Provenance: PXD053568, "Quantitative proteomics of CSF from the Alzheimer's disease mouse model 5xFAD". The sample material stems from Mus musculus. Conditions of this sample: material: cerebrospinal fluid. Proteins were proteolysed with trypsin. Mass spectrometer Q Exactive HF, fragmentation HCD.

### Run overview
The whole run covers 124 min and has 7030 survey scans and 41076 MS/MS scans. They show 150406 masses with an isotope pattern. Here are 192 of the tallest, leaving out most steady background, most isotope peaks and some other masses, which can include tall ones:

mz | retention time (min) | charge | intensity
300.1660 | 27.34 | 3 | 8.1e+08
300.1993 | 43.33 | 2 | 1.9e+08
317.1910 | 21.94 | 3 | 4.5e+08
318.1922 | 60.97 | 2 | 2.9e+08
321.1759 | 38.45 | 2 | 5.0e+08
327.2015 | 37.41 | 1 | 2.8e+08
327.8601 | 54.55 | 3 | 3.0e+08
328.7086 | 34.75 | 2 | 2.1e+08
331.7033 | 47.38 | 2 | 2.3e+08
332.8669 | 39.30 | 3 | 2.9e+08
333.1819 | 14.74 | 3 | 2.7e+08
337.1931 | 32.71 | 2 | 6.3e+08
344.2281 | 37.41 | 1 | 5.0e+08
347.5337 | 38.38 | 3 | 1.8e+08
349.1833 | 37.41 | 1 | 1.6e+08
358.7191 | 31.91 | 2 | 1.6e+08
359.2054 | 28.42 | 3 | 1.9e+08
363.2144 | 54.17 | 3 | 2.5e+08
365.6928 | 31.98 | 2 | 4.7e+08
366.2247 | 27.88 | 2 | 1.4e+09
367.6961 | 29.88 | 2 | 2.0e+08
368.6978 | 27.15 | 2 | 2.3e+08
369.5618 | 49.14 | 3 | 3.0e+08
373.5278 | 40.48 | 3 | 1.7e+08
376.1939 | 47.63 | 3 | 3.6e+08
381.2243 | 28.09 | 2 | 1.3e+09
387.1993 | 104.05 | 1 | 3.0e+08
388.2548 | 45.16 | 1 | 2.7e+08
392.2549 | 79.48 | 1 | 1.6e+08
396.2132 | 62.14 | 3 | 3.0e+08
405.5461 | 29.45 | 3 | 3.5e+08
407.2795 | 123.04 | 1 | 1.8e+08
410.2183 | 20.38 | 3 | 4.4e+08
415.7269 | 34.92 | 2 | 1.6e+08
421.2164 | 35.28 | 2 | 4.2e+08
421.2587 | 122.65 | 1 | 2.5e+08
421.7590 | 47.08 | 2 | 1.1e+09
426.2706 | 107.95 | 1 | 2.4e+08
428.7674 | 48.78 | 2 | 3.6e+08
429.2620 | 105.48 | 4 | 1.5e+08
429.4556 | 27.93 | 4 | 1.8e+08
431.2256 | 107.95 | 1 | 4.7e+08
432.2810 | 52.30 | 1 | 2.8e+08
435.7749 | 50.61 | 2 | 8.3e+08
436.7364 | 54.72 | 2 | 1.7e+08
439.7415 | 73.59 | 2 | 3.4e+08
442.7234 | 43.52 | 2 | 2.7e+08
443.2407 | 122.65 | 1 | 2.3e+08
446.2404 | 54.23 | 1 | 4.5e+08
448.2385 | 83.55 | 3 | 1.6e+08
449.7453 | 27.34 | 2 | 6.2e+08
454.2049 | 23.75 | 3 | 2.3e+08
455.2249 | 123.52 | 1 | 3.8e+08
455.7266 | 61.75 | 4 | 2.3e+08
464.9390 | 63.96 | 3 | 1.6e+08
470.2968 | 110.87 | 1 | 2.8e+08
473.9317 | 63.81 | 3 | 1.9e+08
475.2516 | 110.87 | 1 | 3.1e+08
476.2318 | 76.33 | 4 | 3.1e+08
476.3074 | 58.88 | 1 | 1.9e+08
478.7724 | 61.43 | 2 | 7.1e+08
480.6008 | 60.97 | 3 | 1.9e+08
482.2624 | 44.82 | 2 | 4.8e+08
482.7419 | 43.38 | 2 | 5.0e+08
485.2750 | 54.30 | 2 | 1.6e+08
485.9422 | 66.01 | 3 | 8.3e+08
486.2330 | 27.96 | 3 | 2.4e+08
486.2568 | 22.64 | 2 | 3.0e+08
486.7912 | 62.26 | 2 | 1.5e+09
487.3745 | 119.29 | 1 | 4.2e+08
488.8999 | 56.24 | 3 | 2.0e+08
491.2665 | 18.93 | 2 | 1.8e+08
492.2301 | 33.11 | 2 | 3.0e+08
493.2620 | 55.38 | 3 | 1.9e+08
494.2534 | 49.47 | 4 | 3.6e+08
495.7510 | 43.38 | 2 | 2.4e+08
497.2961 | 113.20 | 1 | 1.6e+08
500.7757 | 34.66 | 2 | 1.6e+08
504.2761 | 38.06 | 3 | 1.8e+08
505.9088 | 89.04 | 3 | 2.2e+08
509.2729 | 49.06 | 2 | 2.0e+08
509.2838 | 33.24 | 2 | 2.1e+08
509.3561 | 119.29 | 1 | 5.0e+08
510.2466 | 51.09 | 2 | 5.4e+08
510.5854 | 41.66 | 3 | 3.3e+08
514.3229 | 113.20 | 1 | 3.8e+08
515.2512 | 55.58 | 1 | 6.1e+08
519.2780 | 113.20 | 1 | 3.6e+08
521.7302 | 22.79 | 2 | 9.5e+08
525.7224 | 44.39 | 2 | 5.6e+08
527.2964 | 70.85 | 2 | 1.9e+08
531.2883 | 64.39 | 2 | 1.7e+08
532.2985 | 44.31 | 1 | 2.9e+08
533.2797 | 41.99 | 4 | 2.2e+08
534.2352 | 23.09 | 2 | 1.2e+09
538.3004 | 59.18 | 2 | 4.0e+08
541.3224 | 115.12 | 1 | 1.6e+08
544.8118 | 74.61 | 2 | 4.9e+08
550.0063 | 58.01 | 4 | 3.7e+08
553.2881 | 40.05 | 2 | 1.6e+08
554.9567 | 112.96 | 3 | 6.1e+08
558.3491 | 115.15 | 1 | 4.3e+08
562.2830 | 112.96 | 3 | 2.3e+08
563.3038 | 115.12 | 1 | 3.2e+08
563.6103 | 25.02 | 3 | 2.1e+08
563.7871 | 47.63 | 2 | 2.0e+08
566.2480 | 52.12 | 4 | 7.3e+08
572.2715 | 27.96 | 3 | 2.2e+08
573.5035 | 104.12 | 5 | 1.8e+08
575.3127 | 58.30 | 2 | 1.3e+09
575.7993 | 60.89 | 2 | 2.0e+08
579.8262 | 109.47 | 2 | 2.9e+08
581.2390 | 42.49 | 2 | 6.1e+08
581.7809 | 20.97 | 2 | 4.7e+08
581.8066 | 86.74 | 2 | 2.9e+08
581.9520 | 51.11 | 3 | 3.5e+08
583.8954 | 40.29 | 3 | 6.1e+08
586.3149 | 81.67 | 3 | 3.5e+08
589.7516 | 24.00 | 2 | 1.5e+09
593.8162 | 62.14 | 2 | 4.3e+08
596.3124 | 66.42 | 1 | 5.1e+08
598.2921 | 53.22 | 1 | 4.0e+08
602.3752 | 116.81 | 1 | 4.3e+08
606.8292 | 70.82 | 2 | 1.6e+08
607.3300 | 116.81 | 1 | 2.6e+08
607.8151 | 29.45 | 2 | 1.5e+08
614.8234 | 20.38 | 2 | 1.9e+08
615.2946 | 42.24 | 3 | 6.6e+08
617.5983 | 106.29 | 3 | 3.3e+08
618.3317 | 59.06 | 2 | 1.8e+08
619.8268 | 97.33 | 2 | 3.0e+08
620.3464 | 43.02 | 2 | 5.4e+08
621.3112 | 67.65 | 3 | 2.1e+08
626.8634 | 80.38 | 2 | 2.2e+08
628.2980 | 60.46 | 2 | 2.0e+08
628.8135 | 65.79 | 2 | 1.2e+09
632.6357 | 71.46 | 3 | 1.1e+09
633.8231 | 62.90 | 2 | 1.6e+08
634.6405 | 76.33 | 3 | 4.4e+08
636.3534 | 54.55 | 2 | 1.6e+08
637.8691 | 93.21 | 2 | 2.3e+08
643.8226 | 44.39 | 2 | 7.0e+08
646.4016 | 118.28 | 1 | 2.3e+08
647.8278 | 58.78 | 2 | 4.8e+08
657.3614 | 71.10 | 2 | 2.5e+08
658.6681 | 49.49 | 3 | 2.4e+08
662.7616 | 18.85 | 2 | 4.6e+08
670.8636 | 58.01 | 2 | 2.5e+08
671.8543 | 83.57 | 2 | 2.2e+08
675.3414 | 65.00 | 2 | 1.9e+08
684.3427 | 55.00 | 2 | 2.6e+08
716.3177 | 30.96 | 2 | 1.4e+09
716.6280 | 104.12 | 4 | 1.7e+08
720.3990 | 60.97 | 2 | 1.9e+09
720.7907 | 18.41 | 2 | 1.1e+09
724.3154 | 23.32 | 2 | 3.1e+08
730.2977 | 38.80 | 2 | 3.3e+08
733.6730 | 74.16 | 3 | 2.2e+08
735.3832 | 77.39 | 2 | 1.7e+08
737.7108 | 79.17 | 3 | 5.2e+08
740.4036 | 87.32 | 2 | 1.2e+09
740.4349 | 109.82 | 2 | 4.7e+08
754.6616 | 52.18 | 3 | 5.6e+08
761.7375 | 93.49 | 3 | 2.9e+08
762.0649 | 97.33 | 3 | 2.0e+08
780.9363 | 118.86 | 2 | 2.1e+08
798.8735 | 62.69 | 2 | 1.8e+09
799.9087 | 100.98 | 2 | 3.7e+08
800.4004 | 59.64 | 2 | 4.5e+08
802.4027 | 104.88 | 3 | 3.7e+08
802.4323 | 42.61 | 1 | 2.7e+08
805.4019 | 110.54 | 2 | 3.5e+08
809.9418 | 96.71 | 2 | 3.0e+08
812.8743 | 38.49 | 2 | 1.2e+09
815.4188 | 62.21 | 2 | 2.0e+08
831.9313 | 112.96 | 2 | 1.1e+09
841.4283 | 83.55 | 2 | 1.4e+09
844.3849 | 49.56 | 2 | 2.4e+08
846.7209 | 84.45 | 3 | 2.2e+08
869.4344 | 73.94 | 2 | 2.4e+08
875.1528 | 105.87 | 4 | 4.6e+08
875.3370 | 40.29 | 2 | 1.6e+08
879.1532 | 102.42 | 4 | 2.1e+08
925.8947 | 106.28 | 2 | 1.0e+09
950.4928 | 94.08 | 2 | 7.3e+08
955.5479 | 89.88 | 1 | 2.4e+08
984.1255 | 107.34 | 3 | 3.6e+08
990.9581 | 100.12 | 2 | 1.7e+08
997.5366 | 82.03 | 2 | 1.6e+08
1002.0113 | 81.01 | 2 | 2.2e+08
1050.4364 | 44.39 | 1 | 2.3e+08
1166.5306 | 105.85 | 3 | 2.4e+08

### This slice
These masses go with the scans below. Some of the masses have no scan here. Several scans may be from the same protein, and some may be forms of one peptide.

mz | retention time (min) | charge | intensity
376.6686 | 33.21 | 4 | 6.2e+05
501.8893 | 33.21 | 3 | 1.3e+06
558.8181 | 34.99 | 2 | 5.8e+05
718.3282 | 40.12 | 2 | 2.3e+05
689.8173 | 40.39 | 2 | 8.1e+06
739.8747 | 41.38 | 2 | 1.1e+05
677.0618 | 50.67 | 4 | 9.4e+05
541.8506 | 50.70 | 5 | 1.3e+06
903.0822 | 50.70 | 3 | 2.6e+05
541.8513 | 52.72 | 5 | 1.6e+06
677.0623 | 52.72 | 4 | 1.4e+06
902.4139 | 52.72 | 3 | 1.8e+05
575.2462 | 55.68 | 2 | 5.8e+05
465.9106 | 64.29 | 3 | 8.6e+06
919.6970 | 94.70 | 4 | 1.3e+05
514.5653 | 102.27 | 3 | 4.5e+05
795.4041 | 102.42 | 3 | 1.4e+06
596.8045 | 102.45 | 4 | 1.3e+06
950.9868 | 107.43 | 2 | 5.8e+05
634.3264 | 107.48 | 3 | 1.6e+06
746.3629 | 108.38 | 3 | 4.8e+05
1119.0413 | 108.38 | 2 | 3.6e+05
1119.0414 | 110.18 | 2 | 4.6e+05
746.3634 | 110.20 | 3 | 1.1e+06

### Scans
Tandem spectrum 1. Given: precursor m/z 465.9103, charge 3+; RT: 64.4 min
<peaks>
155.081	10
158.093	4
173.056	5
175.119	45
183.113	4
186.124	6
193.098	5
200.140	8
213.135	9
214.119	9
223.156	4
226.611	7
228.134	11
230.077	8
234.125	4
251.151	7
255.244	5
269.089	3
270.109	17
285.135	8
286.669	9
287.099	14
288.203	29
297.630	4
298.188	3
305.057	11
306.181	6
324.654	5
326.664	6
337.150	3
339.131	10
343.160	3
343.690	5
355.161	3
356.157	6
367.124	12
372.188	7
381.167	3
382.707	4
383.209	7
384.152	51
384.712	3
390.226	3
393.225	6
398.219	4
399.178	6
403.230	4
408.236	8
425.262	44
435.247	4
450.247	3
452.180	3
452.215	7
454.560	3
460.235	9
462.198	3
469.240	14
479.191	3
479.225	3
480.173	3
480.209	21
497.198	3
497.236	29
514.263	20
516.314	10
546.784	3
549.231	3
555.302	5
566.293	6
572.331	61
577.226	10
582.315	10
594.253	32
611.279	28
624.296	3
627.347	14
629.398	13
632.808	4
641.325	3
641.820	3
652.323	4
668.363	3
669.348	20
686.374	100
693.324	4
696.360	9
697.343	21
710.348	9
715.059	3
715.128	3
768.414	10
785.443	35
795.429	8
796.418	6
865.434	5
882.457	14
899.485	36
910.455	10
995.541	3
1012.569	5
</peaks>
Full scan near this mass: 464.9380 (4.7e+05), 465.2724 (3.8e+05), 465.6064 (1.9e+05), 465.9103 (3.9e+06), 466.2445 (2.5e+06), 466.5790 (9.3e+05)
Best candidate: PGDNLNVNFHLR
P(correct): 99%
Protein: Complement C3 (C3, P01027)
Interpreted peaks: {"155.081": "b_2+", "158.093": "y_1-NH3+", "173.056": "internal GD", "175.119": "y_1+", "186.124": "internal NV-CO", "200.140": "internal NL-CO", "213.135": "y_3++", "214.119": "internal NV", "223.156": "internal HL-CO", "228.134": "internal NL", "230.077": "internal DN", "251.151": "internal HL", "270.109": "b_3+", "285.135": "internal FH", "286.669": "y_4++", "287.099": "internal GDN", "288.203": "y_2+", "343.160": "internal DNL", "343.690": "y_5++", "356.157": "a_4+", "367.124": "b_4-NH3+", "384.152": "b_4+", "384.712": "y_6-NH3++", "393.225": "y_6++", "398.219": "internal FHL", "399.178": "internal NFH", "408.236": "y_3-NH3+", "425.262": "y_3+", "450.247": "y_7++", "460.235": "prec-NH3+++", "469.240": "a_5+", "479.225": "b_5-H2O+", "480.209": "b_5-NH3+", "497.236": "b_5+", "555.302": "y_4-NH3+", "572.331": "y_4+", "594.253": "b_6-NH3+", "611.279": "b_6+", "641.325": "y_11-NH3++", "641.820": "y_11-NH3++ isotope", "669.348": "y_5-NH3+", "686.374": "y_5+", "693.324": "b_7-NH3+", "710.348": "b_7+", "768.414": "y_6-NH3+", "785.443": "y_6+", "882.457": "y_7-NH3+", "899.485": "y_7+", "995.541": "y_8-NH3+", "1012.569": "y_8+"}

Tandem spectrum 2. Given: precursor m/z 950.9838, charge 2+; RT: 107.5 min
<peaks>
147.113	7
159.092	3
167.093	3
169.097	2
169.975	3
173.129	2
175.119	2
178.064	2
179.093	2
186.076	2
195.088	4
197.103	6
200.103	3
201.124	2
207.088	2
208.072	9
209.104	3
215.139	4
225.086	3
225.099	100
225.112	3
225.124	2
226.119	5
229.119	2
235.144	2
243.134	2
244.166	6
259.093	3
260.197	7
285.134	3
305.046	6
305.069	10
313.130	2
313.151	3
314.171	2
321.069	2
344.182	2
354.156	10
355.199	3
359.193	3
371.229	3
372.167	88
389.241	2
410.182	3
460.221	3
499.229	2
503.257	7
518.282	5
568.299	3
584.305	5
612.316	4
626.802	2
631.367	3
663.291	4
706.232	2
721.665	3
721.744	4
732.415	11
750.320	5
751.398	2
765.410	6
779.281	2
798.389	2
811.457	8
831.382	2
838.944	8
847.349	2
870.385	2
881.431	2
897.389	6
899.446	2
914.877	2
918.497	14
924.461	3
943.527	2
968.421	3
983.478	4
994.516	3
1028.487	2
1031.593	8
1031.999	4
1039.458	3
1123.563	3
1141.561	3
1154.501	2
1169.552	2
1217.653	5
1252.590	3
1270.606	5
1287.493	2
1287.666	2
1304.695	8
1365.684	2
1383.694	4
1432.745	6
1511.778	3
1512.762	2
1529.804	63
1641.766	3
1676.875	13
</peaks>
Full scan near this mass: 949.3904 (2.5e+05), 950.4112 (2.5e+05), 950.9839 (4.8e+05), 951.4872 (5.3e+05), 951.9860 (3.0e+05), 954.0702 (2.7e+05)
Best candidate: SHFPQSWLWTIEELK
P(correct): 99%
Protein: Complement C3 (C3, P01027)
Interpreted peaks: {"147.113": "y_1+", "159.092": "W immonium", "197.103": "a_2+", "207.088": "b_2-H2O+", "215.139": "internal TI", "225.099": "b_2+", "225.124": "internal IE-H2O", "226.119": "internal PQ", "243.134": "internal IE", "259.093": "internal EE", "260.197": "y_2+", "285.134": "internal HF", "313.151": "internal PQS", "344.182": "internal TIE", "354.156": "b_3-H2O+", "371.229": "y_3-H2O+", "372.167": "b_3+", "389.241": "y_3+", "460.221": "internal FPQS", "499.229": "internal PQSW", "518.282": "y_4+", "612.316": "internal PQSWL", "626.802": "b_10-H2O++", "631.367": "y_5+", "732.415": "y_6+", "765.410": "y_12++", "838.944": "y_13++", "870.385": "b_7+", "918.497": "y_7+", "983.478": "b_8+", "1031.593": "y_8+", "1141.561": "a_9+", "1169.552": "b_9+", "1217.653": "y_9+", "1252.590": "b_10-H2O+", "1270.606": "b_10+", "1287.666": "y_10-NH3+", "1304.695": "y_10+", "1365.684": "b_11-H2O+", "1383.694": "b_11+", "1432.745": "y_11+", "1511.778": "y_12-H2O+", "1512.762": "y_12-NH3+", "1529.804": "y_12+", "1641.766": "b_13+", "1676.875": "y_13+"}

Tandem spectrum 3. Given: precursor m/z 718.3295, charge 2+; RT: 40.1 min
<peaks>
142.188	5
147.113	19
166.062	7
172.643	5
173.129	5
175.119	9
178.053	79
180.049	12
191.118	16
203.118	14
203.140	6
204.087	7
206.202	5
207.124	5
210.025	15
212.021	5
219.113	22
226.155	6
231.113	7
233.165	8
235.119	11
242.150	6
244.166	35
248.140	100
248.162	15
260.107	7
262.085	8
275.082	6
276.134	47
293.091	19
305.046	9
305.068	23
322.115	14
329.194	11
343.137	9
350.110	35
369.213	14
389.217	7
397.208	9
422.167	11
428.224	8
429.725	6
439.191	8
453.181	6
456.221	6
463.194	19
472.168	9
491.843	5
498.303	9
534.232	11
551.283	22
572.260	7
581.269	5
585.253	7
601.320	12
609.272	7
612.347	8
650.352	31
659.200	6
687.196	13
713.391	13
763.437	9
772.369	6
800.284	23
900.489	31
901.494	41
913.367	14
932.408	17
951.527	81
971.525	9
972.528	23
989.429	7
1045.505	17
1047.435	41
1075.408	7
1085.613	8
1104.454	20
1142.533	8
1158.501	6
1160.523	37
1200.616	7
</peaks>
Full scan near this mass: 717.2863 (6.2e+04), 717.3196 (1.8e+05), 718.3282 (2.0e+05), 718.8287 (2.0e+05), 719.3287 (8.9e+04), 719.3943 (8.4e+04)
Best candidate: [+57.0215]-AFIDC[+57.0215]C[+57.0215]NHITK
P(correct): 60%
Protein: Complement C3 (C3, P01027), if the peptide is right
Interpreted peaks: {"147.113": "y_1+", "248.140": "a_2+", "248.162": "y_2+", "276.134": "b_2+", "389.217": "b_3+", "498.303": "y_4+", "612.347": "y_5+", "932.408": "y_7+", "1047.435": "y_8+", "1075.408": "b_8+", "1160.523": "y_9+"}

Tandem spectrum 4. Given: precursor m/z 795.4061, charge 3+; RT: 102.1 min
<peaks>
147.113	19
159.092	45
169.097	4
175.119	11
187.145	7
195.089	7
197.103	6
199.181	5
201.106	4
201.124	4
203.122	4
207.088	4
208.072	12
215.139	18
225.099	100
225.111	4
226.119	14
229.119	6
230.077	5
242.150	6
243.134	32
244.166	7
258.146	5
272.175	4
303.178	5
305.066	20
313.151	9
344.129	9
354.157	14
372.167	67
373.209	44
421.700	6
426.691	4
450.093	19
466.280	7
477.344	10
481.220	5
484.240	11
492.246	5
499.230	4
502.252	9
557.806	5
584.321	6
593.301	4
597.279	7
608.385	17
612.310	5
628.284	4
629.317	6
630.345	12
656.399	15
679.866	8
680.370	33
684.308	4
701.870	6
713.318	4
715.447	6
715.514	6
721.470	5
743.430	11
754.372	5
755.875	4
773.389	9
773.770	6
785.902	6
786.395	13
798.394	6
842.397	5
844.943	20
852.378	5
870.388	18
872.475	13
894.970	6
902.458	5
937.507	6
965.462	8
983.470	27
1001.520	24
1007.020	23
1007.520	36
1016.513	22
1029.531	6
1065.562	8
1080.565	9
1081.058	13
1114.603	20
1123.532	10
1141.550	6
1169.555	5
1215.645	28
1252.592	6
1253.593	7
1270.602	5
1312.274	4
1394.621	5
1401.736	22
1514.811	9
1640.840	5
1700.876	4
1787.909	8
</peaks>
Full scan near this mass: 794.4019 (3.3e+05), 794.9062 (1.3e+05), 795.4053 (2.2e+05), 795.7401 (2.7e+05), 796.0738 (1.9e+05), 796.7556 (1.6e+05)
Against scan 2, the neutral mass is about 483.24 Da heavier. The peaks in common include scan 2's b_2+, b_3+, b_7+, b_8+, b_9+, b_10+ and y_1+. Moved by the same mass: scan 2's y_2+ to 743.430 (y_6+ here), y_3+ to 872.475 (y_7+ here), y_4+ to 1001.520 (y_8+ here), y_5+ to 1114.603 (y_9+ here), y_6+ to 1215.645 (y_10+ here).
Best candidate: SHFPQSWLWTIEELKEPEK
P(correct): 99%
Protein: Complement C3 (C3, P01027)
Interpreted peaks: {"147.113": "y_1+", "159.092": "W immonium", "187.145": "internal TI-CO", "197.103": "a_2+", "207.088": "b_2-H2O+", "215.139": "internal TI", "225.099": "b_2+", "226.119": "internal PQ", "243.134": "internal IE", "258.146": "y_2-H2O+", "313.151": "internal PQS", "354.157": "b_3-H2O+", "372.167": "b_3+", "373.209": "y_3+", "426.691": "b_7-H2O++", "484.240": "y_4-H2O+", "492.246": "b_8++", "499.230": "internal PQSW", "502.252": "y_4+", "557.806": "y_9++", "597.279": "b_5+", "612.310": "internal PQSWL", "630.345": "y_5+", "684.308": "b_6+", "743.430": "y_6+", "798.394": "internal PQSWLW", "842.397": "a_7+", "852.378": "b_7-H2O+", "870.388": "b_7+", "872.475": "y_7+", "965.462": "b_8-H2O+", "983.470": "b_8+", "1001.520": "y_8+", "1007.020": "y_16++", "1007.520": "y_16++ isotope", "1080.565": "y_17++", "1081.058": "y_17++ isotope", "1114.603": "y_9+", "1169.555": "b_9+", "1215.645": "y_10+", "1252.592": "b_10-H2O+", "1253.593": "b_10-H2O+ isotope", "1270.602": "b_10+", "1401.736": "y_11+", "1514.811": "y_12+", "1700.876": "y_13+", "1787.909": "y_14+"}

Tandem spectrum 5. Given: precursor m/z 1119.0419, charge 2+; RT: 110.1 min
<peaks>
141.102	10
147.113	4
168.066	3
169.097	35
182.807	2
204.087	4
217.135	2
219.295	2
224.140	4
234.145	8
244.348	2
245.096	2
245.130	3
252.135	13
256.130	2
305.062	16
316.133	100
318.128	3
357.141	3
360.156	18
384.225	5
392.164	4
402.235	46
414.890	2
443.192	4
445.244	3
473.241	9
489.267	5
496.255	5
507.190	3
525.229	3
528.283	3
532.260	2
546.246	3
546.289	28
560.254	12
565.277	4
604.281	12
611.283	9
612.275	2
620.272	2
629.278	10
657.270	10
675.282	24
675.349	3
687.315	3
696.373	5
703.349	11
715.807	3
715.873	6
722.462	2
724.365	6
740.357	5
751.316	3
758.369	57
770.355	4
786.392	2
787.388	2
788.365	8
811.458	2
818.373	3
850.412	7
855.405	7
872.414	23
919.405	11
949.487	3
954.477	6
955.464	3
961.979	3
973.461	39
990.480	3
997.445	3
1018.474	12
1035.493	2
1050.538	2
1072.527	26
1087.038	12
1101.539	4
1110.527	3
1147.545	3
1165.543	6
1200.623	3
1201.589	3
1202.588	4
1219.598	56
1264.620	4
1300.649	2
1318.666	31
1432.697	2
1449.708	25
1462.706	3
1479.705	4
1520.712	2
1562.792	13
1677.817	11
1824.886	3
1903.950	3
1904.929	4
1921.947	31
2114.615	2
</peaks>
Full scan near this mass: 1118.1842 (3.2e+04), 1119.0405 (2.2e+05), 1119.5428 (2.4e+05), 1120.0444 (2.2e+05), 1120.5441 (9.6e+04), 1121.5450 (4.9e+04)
Best candidate: PAM[+15.9949]PFDLMVFVTNPDGSPASK
P(correct): 99%
Protein: Complement C3 (C3, P01027)
Interpreted peaks: {"141.102": "a_2+", "147.113": "y_1+", "169.097": "b_2+", "217.135": "internal PF-CO", "234.145": "y_2+", "245.096": "internal M[+15.9949]P", "245.130": "internal PF", "252.135": "b_3-CH4SO+", "256.130": "internal SPA", "316.133": "b_3+", "357.141": "internal PDGS", "360.156": "internal PFD", "384.225": "y_4-H2O+", "392.164": "internal M[+15.9949]PF", "402.235": "y_4+", "473.241": "internal PFDL", "489.267": "y_5+", "496.255": "b_5-CH4SO+", "507.190": "internal M[+15.9949]PFD", "525.229": "internal PDGSPA", "528.283": "y_6-H2O+", "532.260": "a_5+", "546.289": "y_6+", "560.254": "b_5+", "604.281": "internal PFDLM", "611.283": "b_6-CH4SO+", "657.270": "b_6-H2O+", "675.282": "b_6+", "703.349": "internal PFDLMV", "724.365": "b_7-CH4SO+", "740.357": "y_8-H2O+", "758.369": "y_8+", "770.355": "b_7-H2O+", "788.365": "b_7+", "855.405": "b_8-CH4SO+", "872.414": "y_9+", "919.405": "b_8+", "954.477": "b_9-CH4SO+", "973.461": "y_10+", "990.480": "a_9+", "1018.474": "b_9+", "1072.527": "y_11+", "1087.038": "prec-CH4SO++", "1101.539": "b_10-CH4SO+", "1110.527": "prec-NH3++", "1165.543": "b_10+", "1201.589": "y_12-H2O+", "1202.588": "y_12-H2O+ isotope", "1219.598": "y_12+", "1264.620": "b_11+", "1300.649": "y_13-H2O+", "1318.666": "y_13+", "1449.708": "y_14+", "1479.705": "b_13+", "1562.792": "y_15+", "1677.817": "y_16+", "1824.886": "y_17+", "1904.929": "y_18-NH3+", "1921.947": "y_18+"}

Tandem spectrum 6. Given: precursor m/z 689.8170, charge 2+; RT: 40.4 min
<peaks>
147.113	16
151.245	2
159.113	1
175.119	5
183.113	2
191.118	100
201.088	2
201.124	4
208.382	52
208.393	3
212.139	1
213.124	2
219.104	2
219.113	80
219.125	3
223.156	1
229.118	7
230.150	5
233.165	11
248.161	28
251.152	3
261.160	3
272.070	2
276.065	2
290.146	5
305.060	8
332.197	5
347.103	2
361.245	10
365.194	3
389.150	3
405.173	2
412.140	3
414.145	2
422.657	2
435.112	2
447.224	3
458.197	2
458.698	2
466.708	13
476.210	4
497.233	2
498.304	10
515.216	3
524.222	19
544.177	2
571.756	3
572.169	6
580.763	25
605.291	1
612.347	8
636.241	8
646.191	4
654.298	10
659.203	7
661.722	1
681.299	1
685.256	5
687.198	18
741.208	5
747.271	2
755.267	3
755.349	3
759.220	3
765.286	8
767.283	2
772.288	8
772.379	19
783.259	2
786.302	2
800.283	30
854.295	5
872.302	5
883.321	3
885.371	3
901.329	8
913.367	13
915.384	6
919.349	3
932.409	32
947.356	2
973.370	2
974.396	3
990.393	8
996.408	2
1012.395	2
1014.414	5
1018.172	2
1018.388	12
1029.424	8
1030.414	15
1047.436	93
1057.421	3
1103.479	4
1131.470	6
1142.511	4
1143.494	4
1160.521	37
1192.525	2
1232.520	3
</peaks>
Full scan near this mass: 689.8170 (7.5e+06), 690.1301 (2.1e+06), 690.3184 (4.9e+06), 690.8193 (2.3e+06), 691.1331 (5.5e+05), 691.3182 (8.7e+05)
Best candidate: AFIDC[+57.0215]C[+57.0215]NHITK
P(correct): 99%
Protein: Complement C3 (C3, P01027)
Interpreted peaks: {"147.113": "y_1+", "191.118": "a_2+", "201.124": "internal ID-CO", "219.113": "b_2+", "223.156": "internal HI-CO", "229.118": "internal ID", "230.150": "y_2-H2O+", "233.165": "internal FI-CO", "248.161": "y_2+", "251.152": "internal HI", "261.160": "internal FI", "276.065": "internal DC[+57.0215]", "332.197": "b_3+", "361.245": "y_3+", "365.194": "internal NHI", "389.150": "internal IDC[+57.0215]", "412.140": "internal C[+57.0215]NH", "435.112": "internal C[+57.0215]C[+57.0215]N", "447.224": "b_4+", "458.197": "y_7-NH3++", "458.698": "y_7-NH3++ isotope", "466.708": "y_7++", "498.304": "y_4+", "515.216": "y_8-H2O++", "524.222": "y_8++", "571.756": "y_9-H2O++", "572.169": "internal C[+57.0215]C[+57.0215]NH", "580.763": "y_9++", "612.347": "y_5+", "654.298": "y_10++", "681.299": "prec-NH3++", "755.349": "y_6-NH3+", "767.283": "b_6+", "772.379": "y_6+", "915.384": "y_7-NH3+", "932.409": "y_7+", "990.393": "a_8+", "1018.388": "b_8+", "1029.424": "y_8-H2O+", "1030.414": "y_8-NH3+", "1047.436": "y_8+", "1103.479": "a_9+", "1131.470": "b_9+", "1142.511": "y_9-H2O+", "1143.494": "y_9-NH3+", "1160.521": "y_9+", "1232.520": "b_10+"}

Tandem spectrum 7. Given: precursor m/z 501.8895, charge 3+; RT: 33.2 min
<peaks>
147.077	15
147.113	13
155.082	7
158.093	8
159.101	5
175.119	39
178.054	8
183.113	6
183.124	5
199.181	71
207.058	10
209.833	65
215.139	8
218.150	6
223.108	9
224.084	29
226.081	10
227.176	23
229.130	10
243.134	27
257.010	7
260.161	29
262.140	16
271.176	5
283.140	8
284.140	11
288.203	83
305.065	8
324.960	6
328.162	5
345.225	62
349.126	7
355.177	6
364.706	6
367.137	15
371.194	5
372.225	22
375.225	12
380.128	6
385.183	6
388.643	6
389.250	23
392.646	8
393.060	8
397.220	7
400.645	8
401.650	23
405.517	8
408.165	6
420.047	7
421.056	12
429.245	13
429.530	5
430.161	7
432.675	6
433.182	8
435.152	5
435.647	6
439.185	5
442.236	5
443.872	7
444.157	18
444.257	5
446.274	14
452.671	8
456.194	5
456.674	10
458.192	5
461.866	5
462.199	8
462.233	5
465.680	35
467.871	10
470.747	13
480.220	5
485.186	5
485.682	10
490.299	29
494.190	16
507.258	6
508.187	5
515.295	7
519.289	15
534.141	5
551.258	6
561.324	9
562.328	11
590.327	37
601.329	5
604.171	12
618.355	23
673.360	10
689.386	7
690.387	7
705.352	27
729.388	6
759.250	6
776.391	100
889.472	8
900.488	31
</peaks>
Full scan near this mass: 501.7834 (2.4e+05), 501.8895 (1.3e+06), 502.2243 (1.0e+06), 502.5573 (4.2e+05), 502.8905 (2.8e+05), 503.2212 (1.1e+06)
Best candidate: DNHLAPGQQTTLR and an iron(III) ion in place of three protons (+52.911 Da), position not fixed by the fragments
P(correct): 90%
Protein: Complement C3 (C3, P01027)
Interpreted peaks: {"158.093": "y_1-NH3+", "175.119": "y_1+", "271.176": "y_2-NH3+", "283.140": "internal PGQ", "288.203": "y_2+", "364.706": "y_6-H2O++", "372.225": "y_3-NH3+", "389.250": "y_3+", "420.047": "b_3+", "442.236": "y_8-NH3++", "490.299": "y_4+", "601.329": "y_5-NH3+", "604.171": "b_5+", "618.355": "y_5+", "729.388": "y_6-NH3+", "900.488": "y_8+"}

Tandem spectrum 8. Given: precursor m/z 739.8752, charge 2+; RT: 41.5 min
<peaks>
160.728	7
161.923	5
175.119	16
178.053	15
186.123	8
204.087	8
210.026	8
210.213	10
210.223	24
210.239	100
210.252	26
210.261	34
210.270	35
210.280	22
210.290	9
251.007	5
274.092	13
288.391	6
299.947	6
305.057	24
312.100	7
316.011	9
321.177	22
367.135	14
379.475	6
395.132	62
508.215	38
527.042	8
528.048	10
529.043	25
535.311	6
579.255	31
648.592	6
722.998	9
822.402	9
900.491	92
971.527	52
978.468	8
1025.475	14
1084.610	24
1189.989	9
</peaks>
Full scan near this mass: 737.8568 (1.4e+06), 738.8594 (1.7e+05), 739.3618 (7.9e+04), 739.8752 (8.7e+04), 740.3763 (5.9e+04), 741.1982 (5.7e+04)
Best candidate: [+27.9949]-DNHLAPGQQTTLR
P(correct): 30%
Protein: Complement C3 (C3, P01027), if the peptide is right
Interpreted peaks: {"175.119": "y_1+", "367.135": "a_3+", "395.132": "b_3+", "508.215": "b_4+", "579.255": "b_5+", "900.491": "y_8+", "971.527": "y_9+", "1084.610": "y_10+"}

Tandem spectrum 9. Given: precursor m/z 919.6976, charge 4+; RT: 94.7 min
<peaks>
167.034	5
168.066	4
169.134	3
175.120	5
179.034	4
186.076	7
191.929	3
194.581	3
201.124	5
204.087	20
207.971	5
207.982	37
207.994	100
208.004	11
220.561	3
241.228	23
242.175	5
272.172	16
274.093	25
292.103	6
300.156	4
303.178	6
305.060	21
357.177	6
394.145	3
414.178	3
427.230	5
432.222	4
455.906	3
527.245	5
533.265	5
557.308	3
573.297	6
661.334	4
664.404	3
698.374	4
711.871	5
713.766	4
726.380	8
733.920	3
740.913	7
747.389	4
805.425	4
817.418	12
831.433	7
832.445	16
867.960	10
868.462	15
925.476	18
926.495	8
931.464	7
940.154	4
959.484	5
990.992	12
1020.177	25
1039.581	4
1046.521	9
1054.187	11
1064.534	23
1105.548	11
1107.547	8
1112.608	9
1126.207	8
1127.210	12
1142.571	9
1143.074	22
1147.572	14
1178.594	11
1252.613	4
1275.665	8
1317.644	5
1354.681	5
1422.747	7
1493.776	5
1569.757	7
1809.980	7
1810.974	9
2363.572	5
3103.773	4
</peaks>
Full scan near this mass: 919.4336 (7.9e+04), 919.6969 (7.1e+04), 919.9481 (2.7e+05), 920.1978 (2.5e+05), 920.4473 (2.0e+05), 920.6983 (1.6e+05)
Best candidate: ADIGC[+57.0215]TPGSGKNYAGVFMDAGLAFKTSQGLQTEQR
P(correct): 99%
Protein: Complement C3 (C3, P01027)
Interpreted peaks: {"175.120": "y_1+", "300.156": "b_3+", "303.178": "y_2+", "357.177": "b_4+", "394.145": "internal FMD", "427.230": "internal QGLQ", "432.222": "y_3+", "533.265": "y_4+", "661.334": "y_5+", "711.871": "y_12++", "747.389": "y_13++", "831.433": "y_7+", "832.445": "y_15++", "867.960": "y_16++", "868.462": "y_16++ isotope", "925.476": "y_17++", "959.484": "y_8+", "990.992": "y_18++", "1020.177": "y_29+++", "1046.521": "y_9+", "1064.534": "y_19++", "1105.548": "y_20-NH3++", "1126.207": "y_32+++", "1142.571": "y_21++", "1143.074": "y_21++ isotope", "1147.572": "y_10+", "1275.665": "y_11+", "1422.747": "y_12+", "1493.776": "y_13+"}

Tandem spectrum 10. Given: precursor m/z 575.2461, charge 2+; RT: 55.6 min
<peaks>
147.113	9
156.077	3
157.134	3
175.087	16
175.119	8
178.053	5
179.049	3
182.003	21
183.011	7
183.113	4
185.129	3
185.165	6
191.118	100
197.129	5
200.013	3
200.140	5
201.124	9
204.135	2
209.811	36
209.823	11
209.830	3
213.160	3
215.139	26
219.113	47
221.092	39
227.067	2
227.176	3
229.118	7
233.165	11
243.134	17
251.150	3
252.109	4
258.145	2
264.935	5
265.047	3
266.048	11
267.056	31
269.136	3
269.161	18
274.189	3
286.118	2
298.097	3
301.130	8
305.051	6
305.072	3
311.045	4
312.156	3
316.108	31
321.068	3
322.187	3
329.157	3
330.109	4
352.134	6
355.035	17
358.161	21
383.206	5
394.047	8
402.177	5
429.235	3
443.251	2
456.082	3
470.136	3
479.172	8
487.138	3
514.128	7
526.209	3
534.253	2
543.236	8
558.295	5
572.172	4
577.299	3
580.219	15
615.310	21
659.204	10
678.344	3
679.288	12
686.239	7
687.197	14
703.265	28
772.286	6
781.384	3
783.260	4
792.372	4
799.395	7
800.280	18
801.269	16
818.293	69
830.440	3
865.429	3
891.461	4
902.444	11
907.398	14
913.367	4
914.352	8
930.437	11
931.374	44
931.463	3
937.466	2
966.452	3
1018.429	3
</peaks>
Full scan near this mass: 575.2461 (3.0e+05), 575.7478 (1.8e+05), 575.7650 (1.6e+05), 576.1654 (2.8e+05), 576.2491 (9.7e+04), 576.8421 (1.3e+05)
Against scan 6, this peptide measures about 229.14 Da lighter. Shared peaks include scan 6's b_2+. Shifted by that mass, divided by the ion's charge: scan 6's y_4+ to 269.161 (y_2+ here), y_5+ to 383.206 (y_3+ here), y_6+ to 543.236 (y_4+ here), y_7+ to 703.265 (y_5+ here), y_7++ to 352.134 (y_5++ here).
Best candidate: AFIDC[+57.0215]C[+57.0215]NHI
P(correct): 99%
Protein: Complement C3 (C3, P01027)
Interpreted peaks: {"191.118": "a_2+", "219.113": "b_2+", "251.150": "y_2-H2O+", "269.161": "y_2+", "352.134": "y_5++", "383.206": "y_3+", "526.209": "y_4-NH3+", "543.236": "y_4+", "572.172": "internal C[+57.0215]C[+57.0215]NH", "686.239": "y_5-NH3+", "703.265": "y_5+", "800.280": "y_6-H2O+", "801.269": "y_6-NH3+", "818.293": "y_6+", "913.367": "y_7-H2O+", "914.352": "y_7-NH3+", "931.374": "y_7+"}

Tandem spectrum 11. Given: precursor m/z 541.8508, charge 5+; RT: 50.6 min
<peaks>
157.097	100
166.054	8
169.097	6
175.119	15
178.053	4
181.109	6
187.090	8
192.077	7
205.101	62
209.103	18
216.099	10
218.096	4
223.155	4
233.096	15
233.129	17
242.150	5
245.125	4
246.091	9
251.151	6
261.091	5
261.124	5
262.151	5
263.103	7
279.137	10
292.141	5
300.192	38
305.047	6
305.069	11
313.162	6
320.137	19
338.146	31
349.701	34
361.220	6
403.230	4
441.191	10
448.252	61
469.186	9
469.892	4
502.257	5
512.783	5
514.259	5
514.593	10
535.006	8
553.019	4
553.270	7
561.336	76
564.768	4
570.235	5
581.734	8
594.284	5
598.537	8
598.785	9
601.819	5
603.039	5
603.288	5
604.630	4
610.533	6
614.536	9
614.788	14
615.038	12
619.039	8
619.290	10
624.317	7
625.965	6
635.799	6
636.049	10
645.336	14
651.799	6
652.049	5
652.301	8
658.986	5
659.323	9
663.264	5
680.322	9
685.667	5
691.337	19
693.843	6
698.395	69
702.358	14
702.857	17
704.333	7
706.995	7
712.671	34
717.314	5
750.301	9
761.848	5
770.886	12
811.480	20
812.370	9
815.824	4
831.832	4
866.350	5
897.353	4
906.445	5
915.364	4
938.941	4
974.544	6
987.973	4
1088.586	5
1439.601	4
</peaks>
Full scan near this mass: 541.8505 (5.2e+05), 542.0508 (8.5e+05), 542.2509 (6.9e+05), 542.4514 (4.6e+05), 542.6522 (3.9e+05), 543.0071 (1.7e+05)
Best candidate: TMEAHPYSTM[+15.9949]HNSNNYLHLSVSR
P(correct): 99%
Protein: Complement C3 (C3, P01027)
Interpreted peaks: {"175.119": "y_1+", "181.109": "internal AH-CO", "205.101": "a_2+", "209.103": "internal AH", "223.155": "internal LH-CO", "233.096": "b_2+", "233.129": "internal PY-CO", "245.125": "y_2-NH3+", "251.151": "internal LH", "261.091": "internal ME", "261.124": "internal PY", "262.151": "y_2+", "300.192": "internal LSV", "320.137": "internal EAH-H2O", "338.146": "internal EAH", "349.701": "y_6++", "361.220": "y_3+", "448.252": "y_4+", "469.186": "internal MEAH", "514.259": "y_13+++", "514.593": "y_13+++ isotope", "561.336": "y_5+", "570.235": "b_5+", "601.819": "y_10++", "625.965": "y_16+++", "645.336": "y_11++", "680.322": "y_17+++", "693.843": "y_12-NH3++", "698.395": "y_6+", "702.358": "y_12++", "702.857": "y_12++ isotope", "712.671": "y_18+++", "770.886": "y_13++", "811.480": "y_7+", "866.350": "b_15++", "974.544": "y_8+", "1088.586": "y_9+", "1439.601": "b_13-CH4SO+"}

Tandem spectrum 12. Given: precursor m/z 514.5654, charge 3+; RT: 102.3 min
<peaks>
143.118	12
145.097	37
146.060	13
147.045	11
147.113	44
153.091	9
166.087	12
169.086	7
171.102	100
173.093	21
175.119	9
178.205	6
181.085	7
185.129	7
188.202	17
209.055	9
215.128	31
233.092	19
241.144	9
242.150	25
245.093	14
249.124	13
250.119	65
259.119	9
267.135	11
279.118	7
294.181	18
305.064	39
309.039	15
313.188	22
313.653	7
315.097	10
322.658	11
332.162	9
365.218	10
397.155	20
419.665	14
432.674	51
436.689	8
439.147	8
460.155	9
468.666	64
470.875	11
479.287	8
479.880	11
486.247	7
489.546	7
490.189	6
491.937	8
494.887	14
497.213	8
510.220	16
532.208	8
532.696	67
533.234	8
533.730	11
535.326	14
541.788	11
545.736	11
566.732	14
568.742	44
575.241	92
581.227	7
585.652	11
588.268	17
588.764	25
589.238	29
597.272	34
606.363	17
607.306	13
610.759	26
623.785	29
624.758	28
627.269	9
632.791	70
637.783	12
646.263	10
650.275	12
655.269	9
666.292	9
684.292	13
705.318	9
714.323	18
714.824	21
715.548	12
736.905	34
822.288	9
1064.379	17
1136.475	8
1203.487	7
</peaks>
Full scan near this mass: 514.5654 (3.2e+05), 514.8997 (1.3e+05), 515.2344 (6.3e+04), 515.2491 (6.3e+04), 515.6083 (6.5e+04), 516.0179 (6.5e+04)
Best candidate: NYAGVFMDAGLAFK and a calcium ion in place of two protons (+37.947 Da), position not fixed by the fragments
P(correct): 90%
Protein: Complement C3 (C3, P01027)
Interpreted peaks: {"147.113": "y_1+", "242.150": "internal AGL", "250.119": "a_2+", "294.181": "y_2+", "313.188": "internal AGLA", "365.218": "y_3+", "436.689": "y_8-H2O++", "510.220": "y_9-H2O++", "535.326": "y_5+", "588.268": "y_11-H2O++", "588.764": "y_11-NH3++", "597.272": "y_11++", "606.363": "y_6+", "623.785": "y_12-H2O++", "632.791": "y_12++", "705.318": "y_13-H2O++", "714.323": "y_13++", "714.824": "y_13++ isotope", "1064.379": "b_10+"}

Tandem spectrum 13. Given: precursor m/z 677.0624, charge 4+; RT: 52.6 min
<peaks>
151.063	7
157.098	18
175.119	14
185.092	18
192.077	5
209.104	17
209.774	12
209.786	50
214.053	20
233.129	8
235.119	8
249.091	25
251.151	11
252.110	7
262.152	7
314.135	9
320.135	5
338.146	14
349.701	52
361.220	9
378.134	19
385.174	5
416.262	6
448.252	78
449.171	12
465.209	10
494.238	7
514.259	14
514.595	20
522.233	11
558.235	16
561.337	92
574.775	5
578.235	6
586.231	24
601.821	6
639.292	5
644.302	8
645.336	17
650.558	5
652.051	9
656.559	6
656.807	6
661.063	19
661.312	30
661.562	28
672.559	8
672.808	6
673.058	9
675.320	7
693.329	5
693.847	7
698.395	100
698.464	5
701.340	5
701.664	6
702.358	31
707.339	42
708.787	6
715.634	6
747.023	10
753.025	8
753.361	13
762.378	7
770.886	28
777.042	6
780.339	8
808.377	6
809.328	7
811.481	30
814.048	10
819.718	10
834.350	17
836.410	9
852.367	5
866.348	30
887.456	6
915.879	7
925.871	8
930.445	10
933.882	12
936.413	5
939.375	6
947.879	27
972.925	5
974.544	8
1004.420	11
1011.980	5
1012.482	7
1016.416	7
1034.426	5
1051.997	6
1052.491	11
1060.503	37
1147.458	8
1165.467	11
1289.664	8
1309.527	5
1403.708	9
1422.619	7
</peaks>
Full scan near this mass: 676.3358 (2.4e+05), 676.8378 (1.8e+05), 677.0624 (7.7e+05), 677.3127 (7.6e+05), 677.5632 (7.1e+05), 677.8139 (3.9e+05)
The same neutral mass as scan 11, at another charge, but 2 min later. A modification may sit on another residue here, which would move the fragments between the two sites. The peaks in common include that scan's y_6++, y_7+, y_8+, y_10++, y_11++, y_12++, y_13++ and y_13+++.
Best candidate: TM[+15.9949]EAHPYSTMHNSNNYLHLSVSR
P(correct): 99%
Protein: Complement C3 (C3, P01027)
Interpreted peaks: {"175.119": "y_1+", "185.092": "b_2-CH4SO+", "209.104": "internal AH", "235.119": "internal HP", "249.091": "b_2+", "251.151": "internal LH", "252.110": "internal HN", "262.152": "y_2+", "314.135": "b_3-CH4SO+", "320.135": "internal EAH-H2O", "338.146": "internal EAH", "349.701": "y_6++", "361.220": "y_3+", "378.134": "b_3+", "385.174": "b_4-CH4SO+", "448.252": "y_4+", "449.171": "b_4+", "514.259": "y_13+++", "514.595": "y_13+++ isotope", "522.233": "b_5-CH4SO+", "558.235": "a_5+", "561.337": "y_5+", "586.231": "b_5+", "601.821": "y_10++", "645.336": "y_11++", "661.063": "prec-CH4SO++++", "661.312": "prec-CH4SO++++ isotope", "661.562": "prec-CH4SO++++ 2nd isotope", "672.559": "prec-H2O++++", "672.808": "prec-NH3++++", "673.058": "prec-NH3++++ isotope", "693.847": "y_12-NH3++", "698.395": "y_6+", "702.358": "y_12++", "707.339": "y_18+++", "708.787": "b_12++", "715.634": "b_18+++", "753.025": "y_19+++", "753.361": "y_19+++ isotope", "762.378": "y_13-NH3++", "770.886": "y_13++", "809.328": "b_14++", "811.481": "y_7+", "819.718": "y_21+++", "836.410": "y_14++", "866.348": "b_15++", "930.445": "y_16++", "939.375": "b_16-NH3++", "947.879": "b_16++", "974.544": "y_8+", "1004.420": "b_17++", "1011.980": "y_17++", "1012.482": "y_17++ isotope", "1016.416": "b_9-H2O+", "1034.426": "b_9+", "1051.997": "y_18-NH3++", "1052.491": "y_18-NH3++ isotope", "1060.503": "y_18++", "1147.458": "b_10-H2O+", "1165.467": "b_10+", "1289.664": "y_11+", "1403.708": "y_12+"}

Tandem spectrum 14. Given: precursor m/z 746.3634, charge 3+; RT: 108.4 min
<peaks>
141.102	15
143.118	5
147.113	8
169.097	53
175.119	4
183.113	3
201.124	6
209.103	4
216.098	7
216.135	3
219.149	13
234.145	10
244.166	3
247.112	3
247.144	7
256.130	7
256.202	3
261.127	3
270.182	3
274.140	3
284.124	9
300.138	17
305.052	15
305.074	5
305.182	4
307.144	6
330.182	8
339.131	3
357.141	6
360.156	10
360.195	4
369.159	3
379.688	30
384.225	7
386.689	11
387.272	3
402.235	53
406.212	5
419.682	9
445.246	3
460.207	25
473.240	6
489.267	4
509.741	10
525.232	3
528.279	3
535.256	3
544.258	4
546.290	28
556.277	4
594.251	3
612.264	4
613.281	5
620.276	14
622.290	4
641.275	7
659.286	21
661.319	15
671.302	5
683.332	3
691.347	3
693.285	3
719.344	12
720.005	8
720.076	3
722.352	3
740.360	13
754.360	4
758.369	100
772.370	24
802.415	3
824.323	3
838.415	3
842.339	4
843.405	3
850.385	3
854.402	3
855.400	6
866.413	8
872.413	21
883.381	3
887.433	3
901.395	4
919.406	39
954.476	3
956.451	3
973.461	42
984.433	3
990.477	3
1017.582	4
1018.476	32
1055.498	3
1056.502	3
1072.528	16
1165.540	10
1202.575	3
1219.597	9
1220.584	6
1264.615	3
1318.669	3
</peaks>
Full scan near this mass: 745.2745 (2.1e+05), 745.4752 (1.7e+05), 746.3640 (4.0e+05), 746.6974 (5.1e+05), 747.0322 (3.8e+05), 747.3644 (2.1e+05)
Same neutral mass as scan 5, in a different charge state, but 2 min earlier. A modification may sit on another residue here, which would move the fragments between the two sites. Shared peaks include that scan's y_5+, y_6+, y_8+, y_9+, y_10+, y_11+, y_12+ and y_13+.
Best candidate: PAMPFDLM[+15.9949]VFVTNPDGSPASK
P(correct): 99%
Protein: Complement C3 (C3, P01027)
Interpreted peaks: {"141.102": "a_2+", "147.113": "y_1+", "169.097": "b_2+", "183.113": "internal VT-H2O", "201.124": "internal VT", "216.098": "internal TN", "216.135": "y_2-H2O+", "219.149": "internal VF-CO", "234.145": "y_2+", "247.112": "internal M[+15.9949]V", "247.144": "internal VF", "256.130": "internal SPA", "261.127": "internal LM[+15.9949]", "300.138": "b_3+", "305.182": "y_3+", "357.141": "internal PDGS", "360.156": "internal PFD", "360.195": "internal LM[+15.9949]V", "379.688": "y_8++", "384.225": "y_4-H2O+", "402.235": "y_4+", "473.240": "internal PFDL", "489.267": "y_5+", "525.232": "internal PDGSPA", "528.279": "y_6-H2O+", "544.258": "b_5+", "546.290": "y_6+", "620.276": "internal PFDLM[+15.9949]", "641.275": "b_6-H2O+", "659.286": "b_6+", "661.319": "y_7+", "719.344": "internal PFDLM[+15.9949]V", "740.360": "prec-H2O+++", "754.360": "b_7-H2O+", "758.369": "y_8+", "772.370": "b_7+", "854.402": "y_9-H2O+", "872.413": "y_9+", "901.395": "b_8-H2O+", "919.406": "b_8+", "954.476": "b_9-CH4SO+", "973.461": "y_10+", "990.477": "a_9+", "1018.476": "b_9+", "1055.498": "y_11-NH3+", "1056.502": "y_11-NH3+ isotope", "1072.528": "y_11+", "1165.540": "b_10+", "1202.575": "y_12-NH3+", "1219.597": "y_12+", "1264.615": "b_11+", "1318.669": "y_13+"}

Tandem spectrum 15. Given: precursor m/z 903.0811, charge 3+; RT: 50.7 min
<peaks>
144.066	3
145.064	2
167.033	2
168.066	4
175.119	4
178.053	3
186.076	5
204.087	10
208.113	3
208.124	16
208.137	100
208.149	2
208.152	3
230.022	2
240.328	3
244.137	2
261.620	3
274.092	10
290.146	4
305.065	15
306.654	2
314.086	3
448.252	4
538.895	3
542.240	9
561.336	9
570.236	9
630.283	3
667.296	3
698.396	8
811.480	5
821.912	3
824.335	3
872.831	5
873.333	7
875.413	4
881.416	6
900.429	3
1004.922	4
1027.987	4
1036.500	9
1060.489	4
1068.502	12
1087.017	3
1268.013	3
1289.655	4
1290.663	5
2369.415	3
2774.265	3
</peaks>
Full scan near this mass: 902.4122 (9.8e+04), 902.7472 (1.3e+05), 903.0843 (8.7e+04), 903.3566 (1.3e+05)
Best candidate: TMEAHPYSTM[+15.9949]HNSNNYLHLSVSR isolated at M+2
P(correct): 85%
Protein: Complement C3 (C3, P01027)
Interpreted peaks: {"175.119": "y_1+", "448.252": "y_4+", "542.240": "a_5+", "561.336": "y_5+", "570.236": "b_5+", "698.396": "y_6+", "811.480": "y_7+", "1036.500": "y_18-CH4SO++", "1068.502": "y_18++", "1289.655": "y_11+", "1290.663": "y_11+ isotope"}

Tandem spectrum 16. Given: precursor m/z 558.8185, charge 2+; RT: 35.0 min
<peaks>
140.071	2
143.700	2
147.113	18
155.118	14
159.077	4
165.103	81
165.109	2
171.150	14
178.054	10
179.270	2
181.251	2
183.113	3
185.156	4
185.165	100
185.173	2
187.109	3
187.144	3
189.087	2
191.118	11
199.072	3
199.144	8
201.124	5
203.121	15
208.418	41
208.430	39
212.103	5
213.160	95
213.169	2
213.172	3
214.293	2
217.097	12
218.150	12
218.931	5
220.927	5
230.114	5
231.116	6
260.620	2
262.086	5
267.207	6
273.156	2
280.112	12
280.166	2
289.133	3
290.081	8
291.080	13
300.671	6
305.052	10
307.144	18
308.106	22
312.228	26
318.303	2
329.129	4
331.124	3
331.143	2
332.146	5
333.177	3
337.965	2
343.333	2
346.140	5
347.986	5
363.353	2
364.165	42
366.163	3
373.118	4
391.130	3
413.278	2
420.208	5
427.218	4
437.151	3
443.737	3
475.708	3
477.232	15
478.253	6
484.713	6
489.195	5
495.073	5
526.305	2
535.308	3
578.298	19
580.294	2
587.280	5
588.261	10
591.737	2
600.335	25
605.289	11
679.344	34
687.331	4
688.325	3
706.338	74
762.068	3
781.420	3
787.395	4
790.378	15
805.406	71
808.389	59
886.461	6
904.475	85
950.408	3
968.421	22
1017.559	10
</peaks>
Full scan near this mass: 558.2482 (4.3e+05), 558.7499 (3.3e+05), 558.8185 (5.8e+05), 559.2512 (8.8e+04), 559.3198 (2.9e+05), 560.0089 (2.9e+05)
Best candidate: VLVVTQGSN[+0.9840]AK
P(correct): 98%
Protein: Complement C3 (C3, P01027)
Interpreted peaks: {"147.113": "y_1+", "171.150": "internal VV-CO", "185.165": "a_2+", "199.144": "internal VV", "201.124": "y_2-NH3+", "213.160": "b_2+", "218.150": "y_2+", "230.114": "y_5-H2O++", "312.228": "b_3+", "331.124": "internal GSN[+0.9840]A", "333.177": "y_3+", "413.278": "internal LVVT", "420.208": "y_4+", "443.737": "y_9-H2O++", "477.232": "y_5+", "587.280": "y_6-H2O+", "588.261": "y_6-NH3+", "605.289": "y_6+", "688.325": "y_7-H2O+", "706.338": "y_7+", "787.395": "y_8-H2O+", "805.406": "y_8+", "886.461": "y_9-H2O+", "904.475": "y_9+", "1017.559": "y_10+"}

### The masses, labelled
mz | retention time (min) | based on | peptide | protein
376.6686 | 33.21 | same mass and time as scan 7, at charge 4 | DNHLAPGQQTTLR with an iron(III) ion in place of three protons (+52.911 Da) (unlocalised) | C3
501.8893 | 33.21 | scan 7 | DNHLAPGQQTTLR with an iron(III) ion in place of three protons (+52.911 Da) (unlocalised) | C3
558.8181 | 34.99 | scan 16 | VLVVTQGSN[+0.9840]AK | C3
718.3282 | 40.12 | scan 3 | [+57.0215]-AFIDC[+57.0215]C[+57.0215]NHITK (uncertain) | C3, if the peptide is right
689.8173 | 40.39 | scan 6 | AFIDC[+57.0215]C[+57.0215]NHITK | C3
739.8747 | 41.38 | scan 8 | [+27.9949]-DNHLAPGQQTTLR (only a guess) | C3, if the peptide is right
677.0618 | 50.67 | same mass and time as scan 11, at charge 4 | TMEAHPYSTM[+15.9949]HNSNNYLHLSVSR | C3
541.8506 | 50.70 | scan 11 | TMEAHPYSTM[+15.9949]HNSNNYLHLSVSR | C3
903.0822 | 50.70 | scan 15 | TMEAHPYSTM[+15.9949]HNSNNYLHLSVSR isolated at M+2 | C3
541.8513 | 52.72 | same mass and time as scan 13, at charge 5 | TM[+15.9949]EAHPYSTMHNSNNYLHLSVSR | C3
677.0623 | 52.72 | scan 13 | TM[+15.9949]EAHPYSTMHNSNNYLHLSVSR | C3
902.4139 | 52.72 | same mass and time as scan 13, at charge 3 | TM[+15.9949]EAHPYSTMHNSNNYLHLSVSR | C3
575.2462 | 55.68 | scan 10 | AFIDC[+57.0215]C[+57.0215]NHI | C3
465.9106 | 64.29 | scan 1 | PGDNLNVNFHLR | C3
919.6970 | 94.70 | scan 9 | ADIGC[+57.0215]TPGSGKNYAGVFMDAGLAFKTSQGLQTEQR | C3
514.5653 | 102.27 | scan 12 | NYAGVFMDAGLAFK and a calcium ion in place of two protons (+37.947 Da), position not fixed by the fragments | C3
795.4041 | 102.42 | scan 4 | SHFPQSWLWTIEELKEPEK | C3
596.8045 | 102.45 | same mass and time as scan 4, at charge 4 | SHFPQSWLWTIEELKEPEK | C3
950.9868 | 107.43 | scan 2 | SHFPQSWLWTIEELK | C3
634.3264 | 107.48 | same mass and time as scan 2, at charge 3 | SHFPQSWLWTIEELK | C3
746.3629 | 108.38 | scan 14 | PAMPFDLM[+15.9949]VFVTNPDGSPASK | C3
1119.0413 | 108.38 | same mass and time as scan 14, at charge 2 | PAMPFDLM[+15.9949]VFVTNPDGSPASK | C3
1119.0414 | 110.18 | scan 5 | PAM[+15.9949]PFDLMVFVTNPDGSPASK | C3
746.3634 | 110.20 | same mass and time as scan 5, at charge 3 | PAM[+15.9949]PFDLMVFVTNPDGSPASK | C3

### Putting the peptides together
- Scans 1, 2, 4, 5, 6, 7, 9, 10, 11, 12, 13, 14, 15 and 16: 11 peptides of Complement C3 (C3, P01027). These scans cover residues 367-398, 440-462, 467-478, 571-583, 622-656, 723-733 and 765-783 of its 1663 residues. Scans 3 and 8 may belong here too.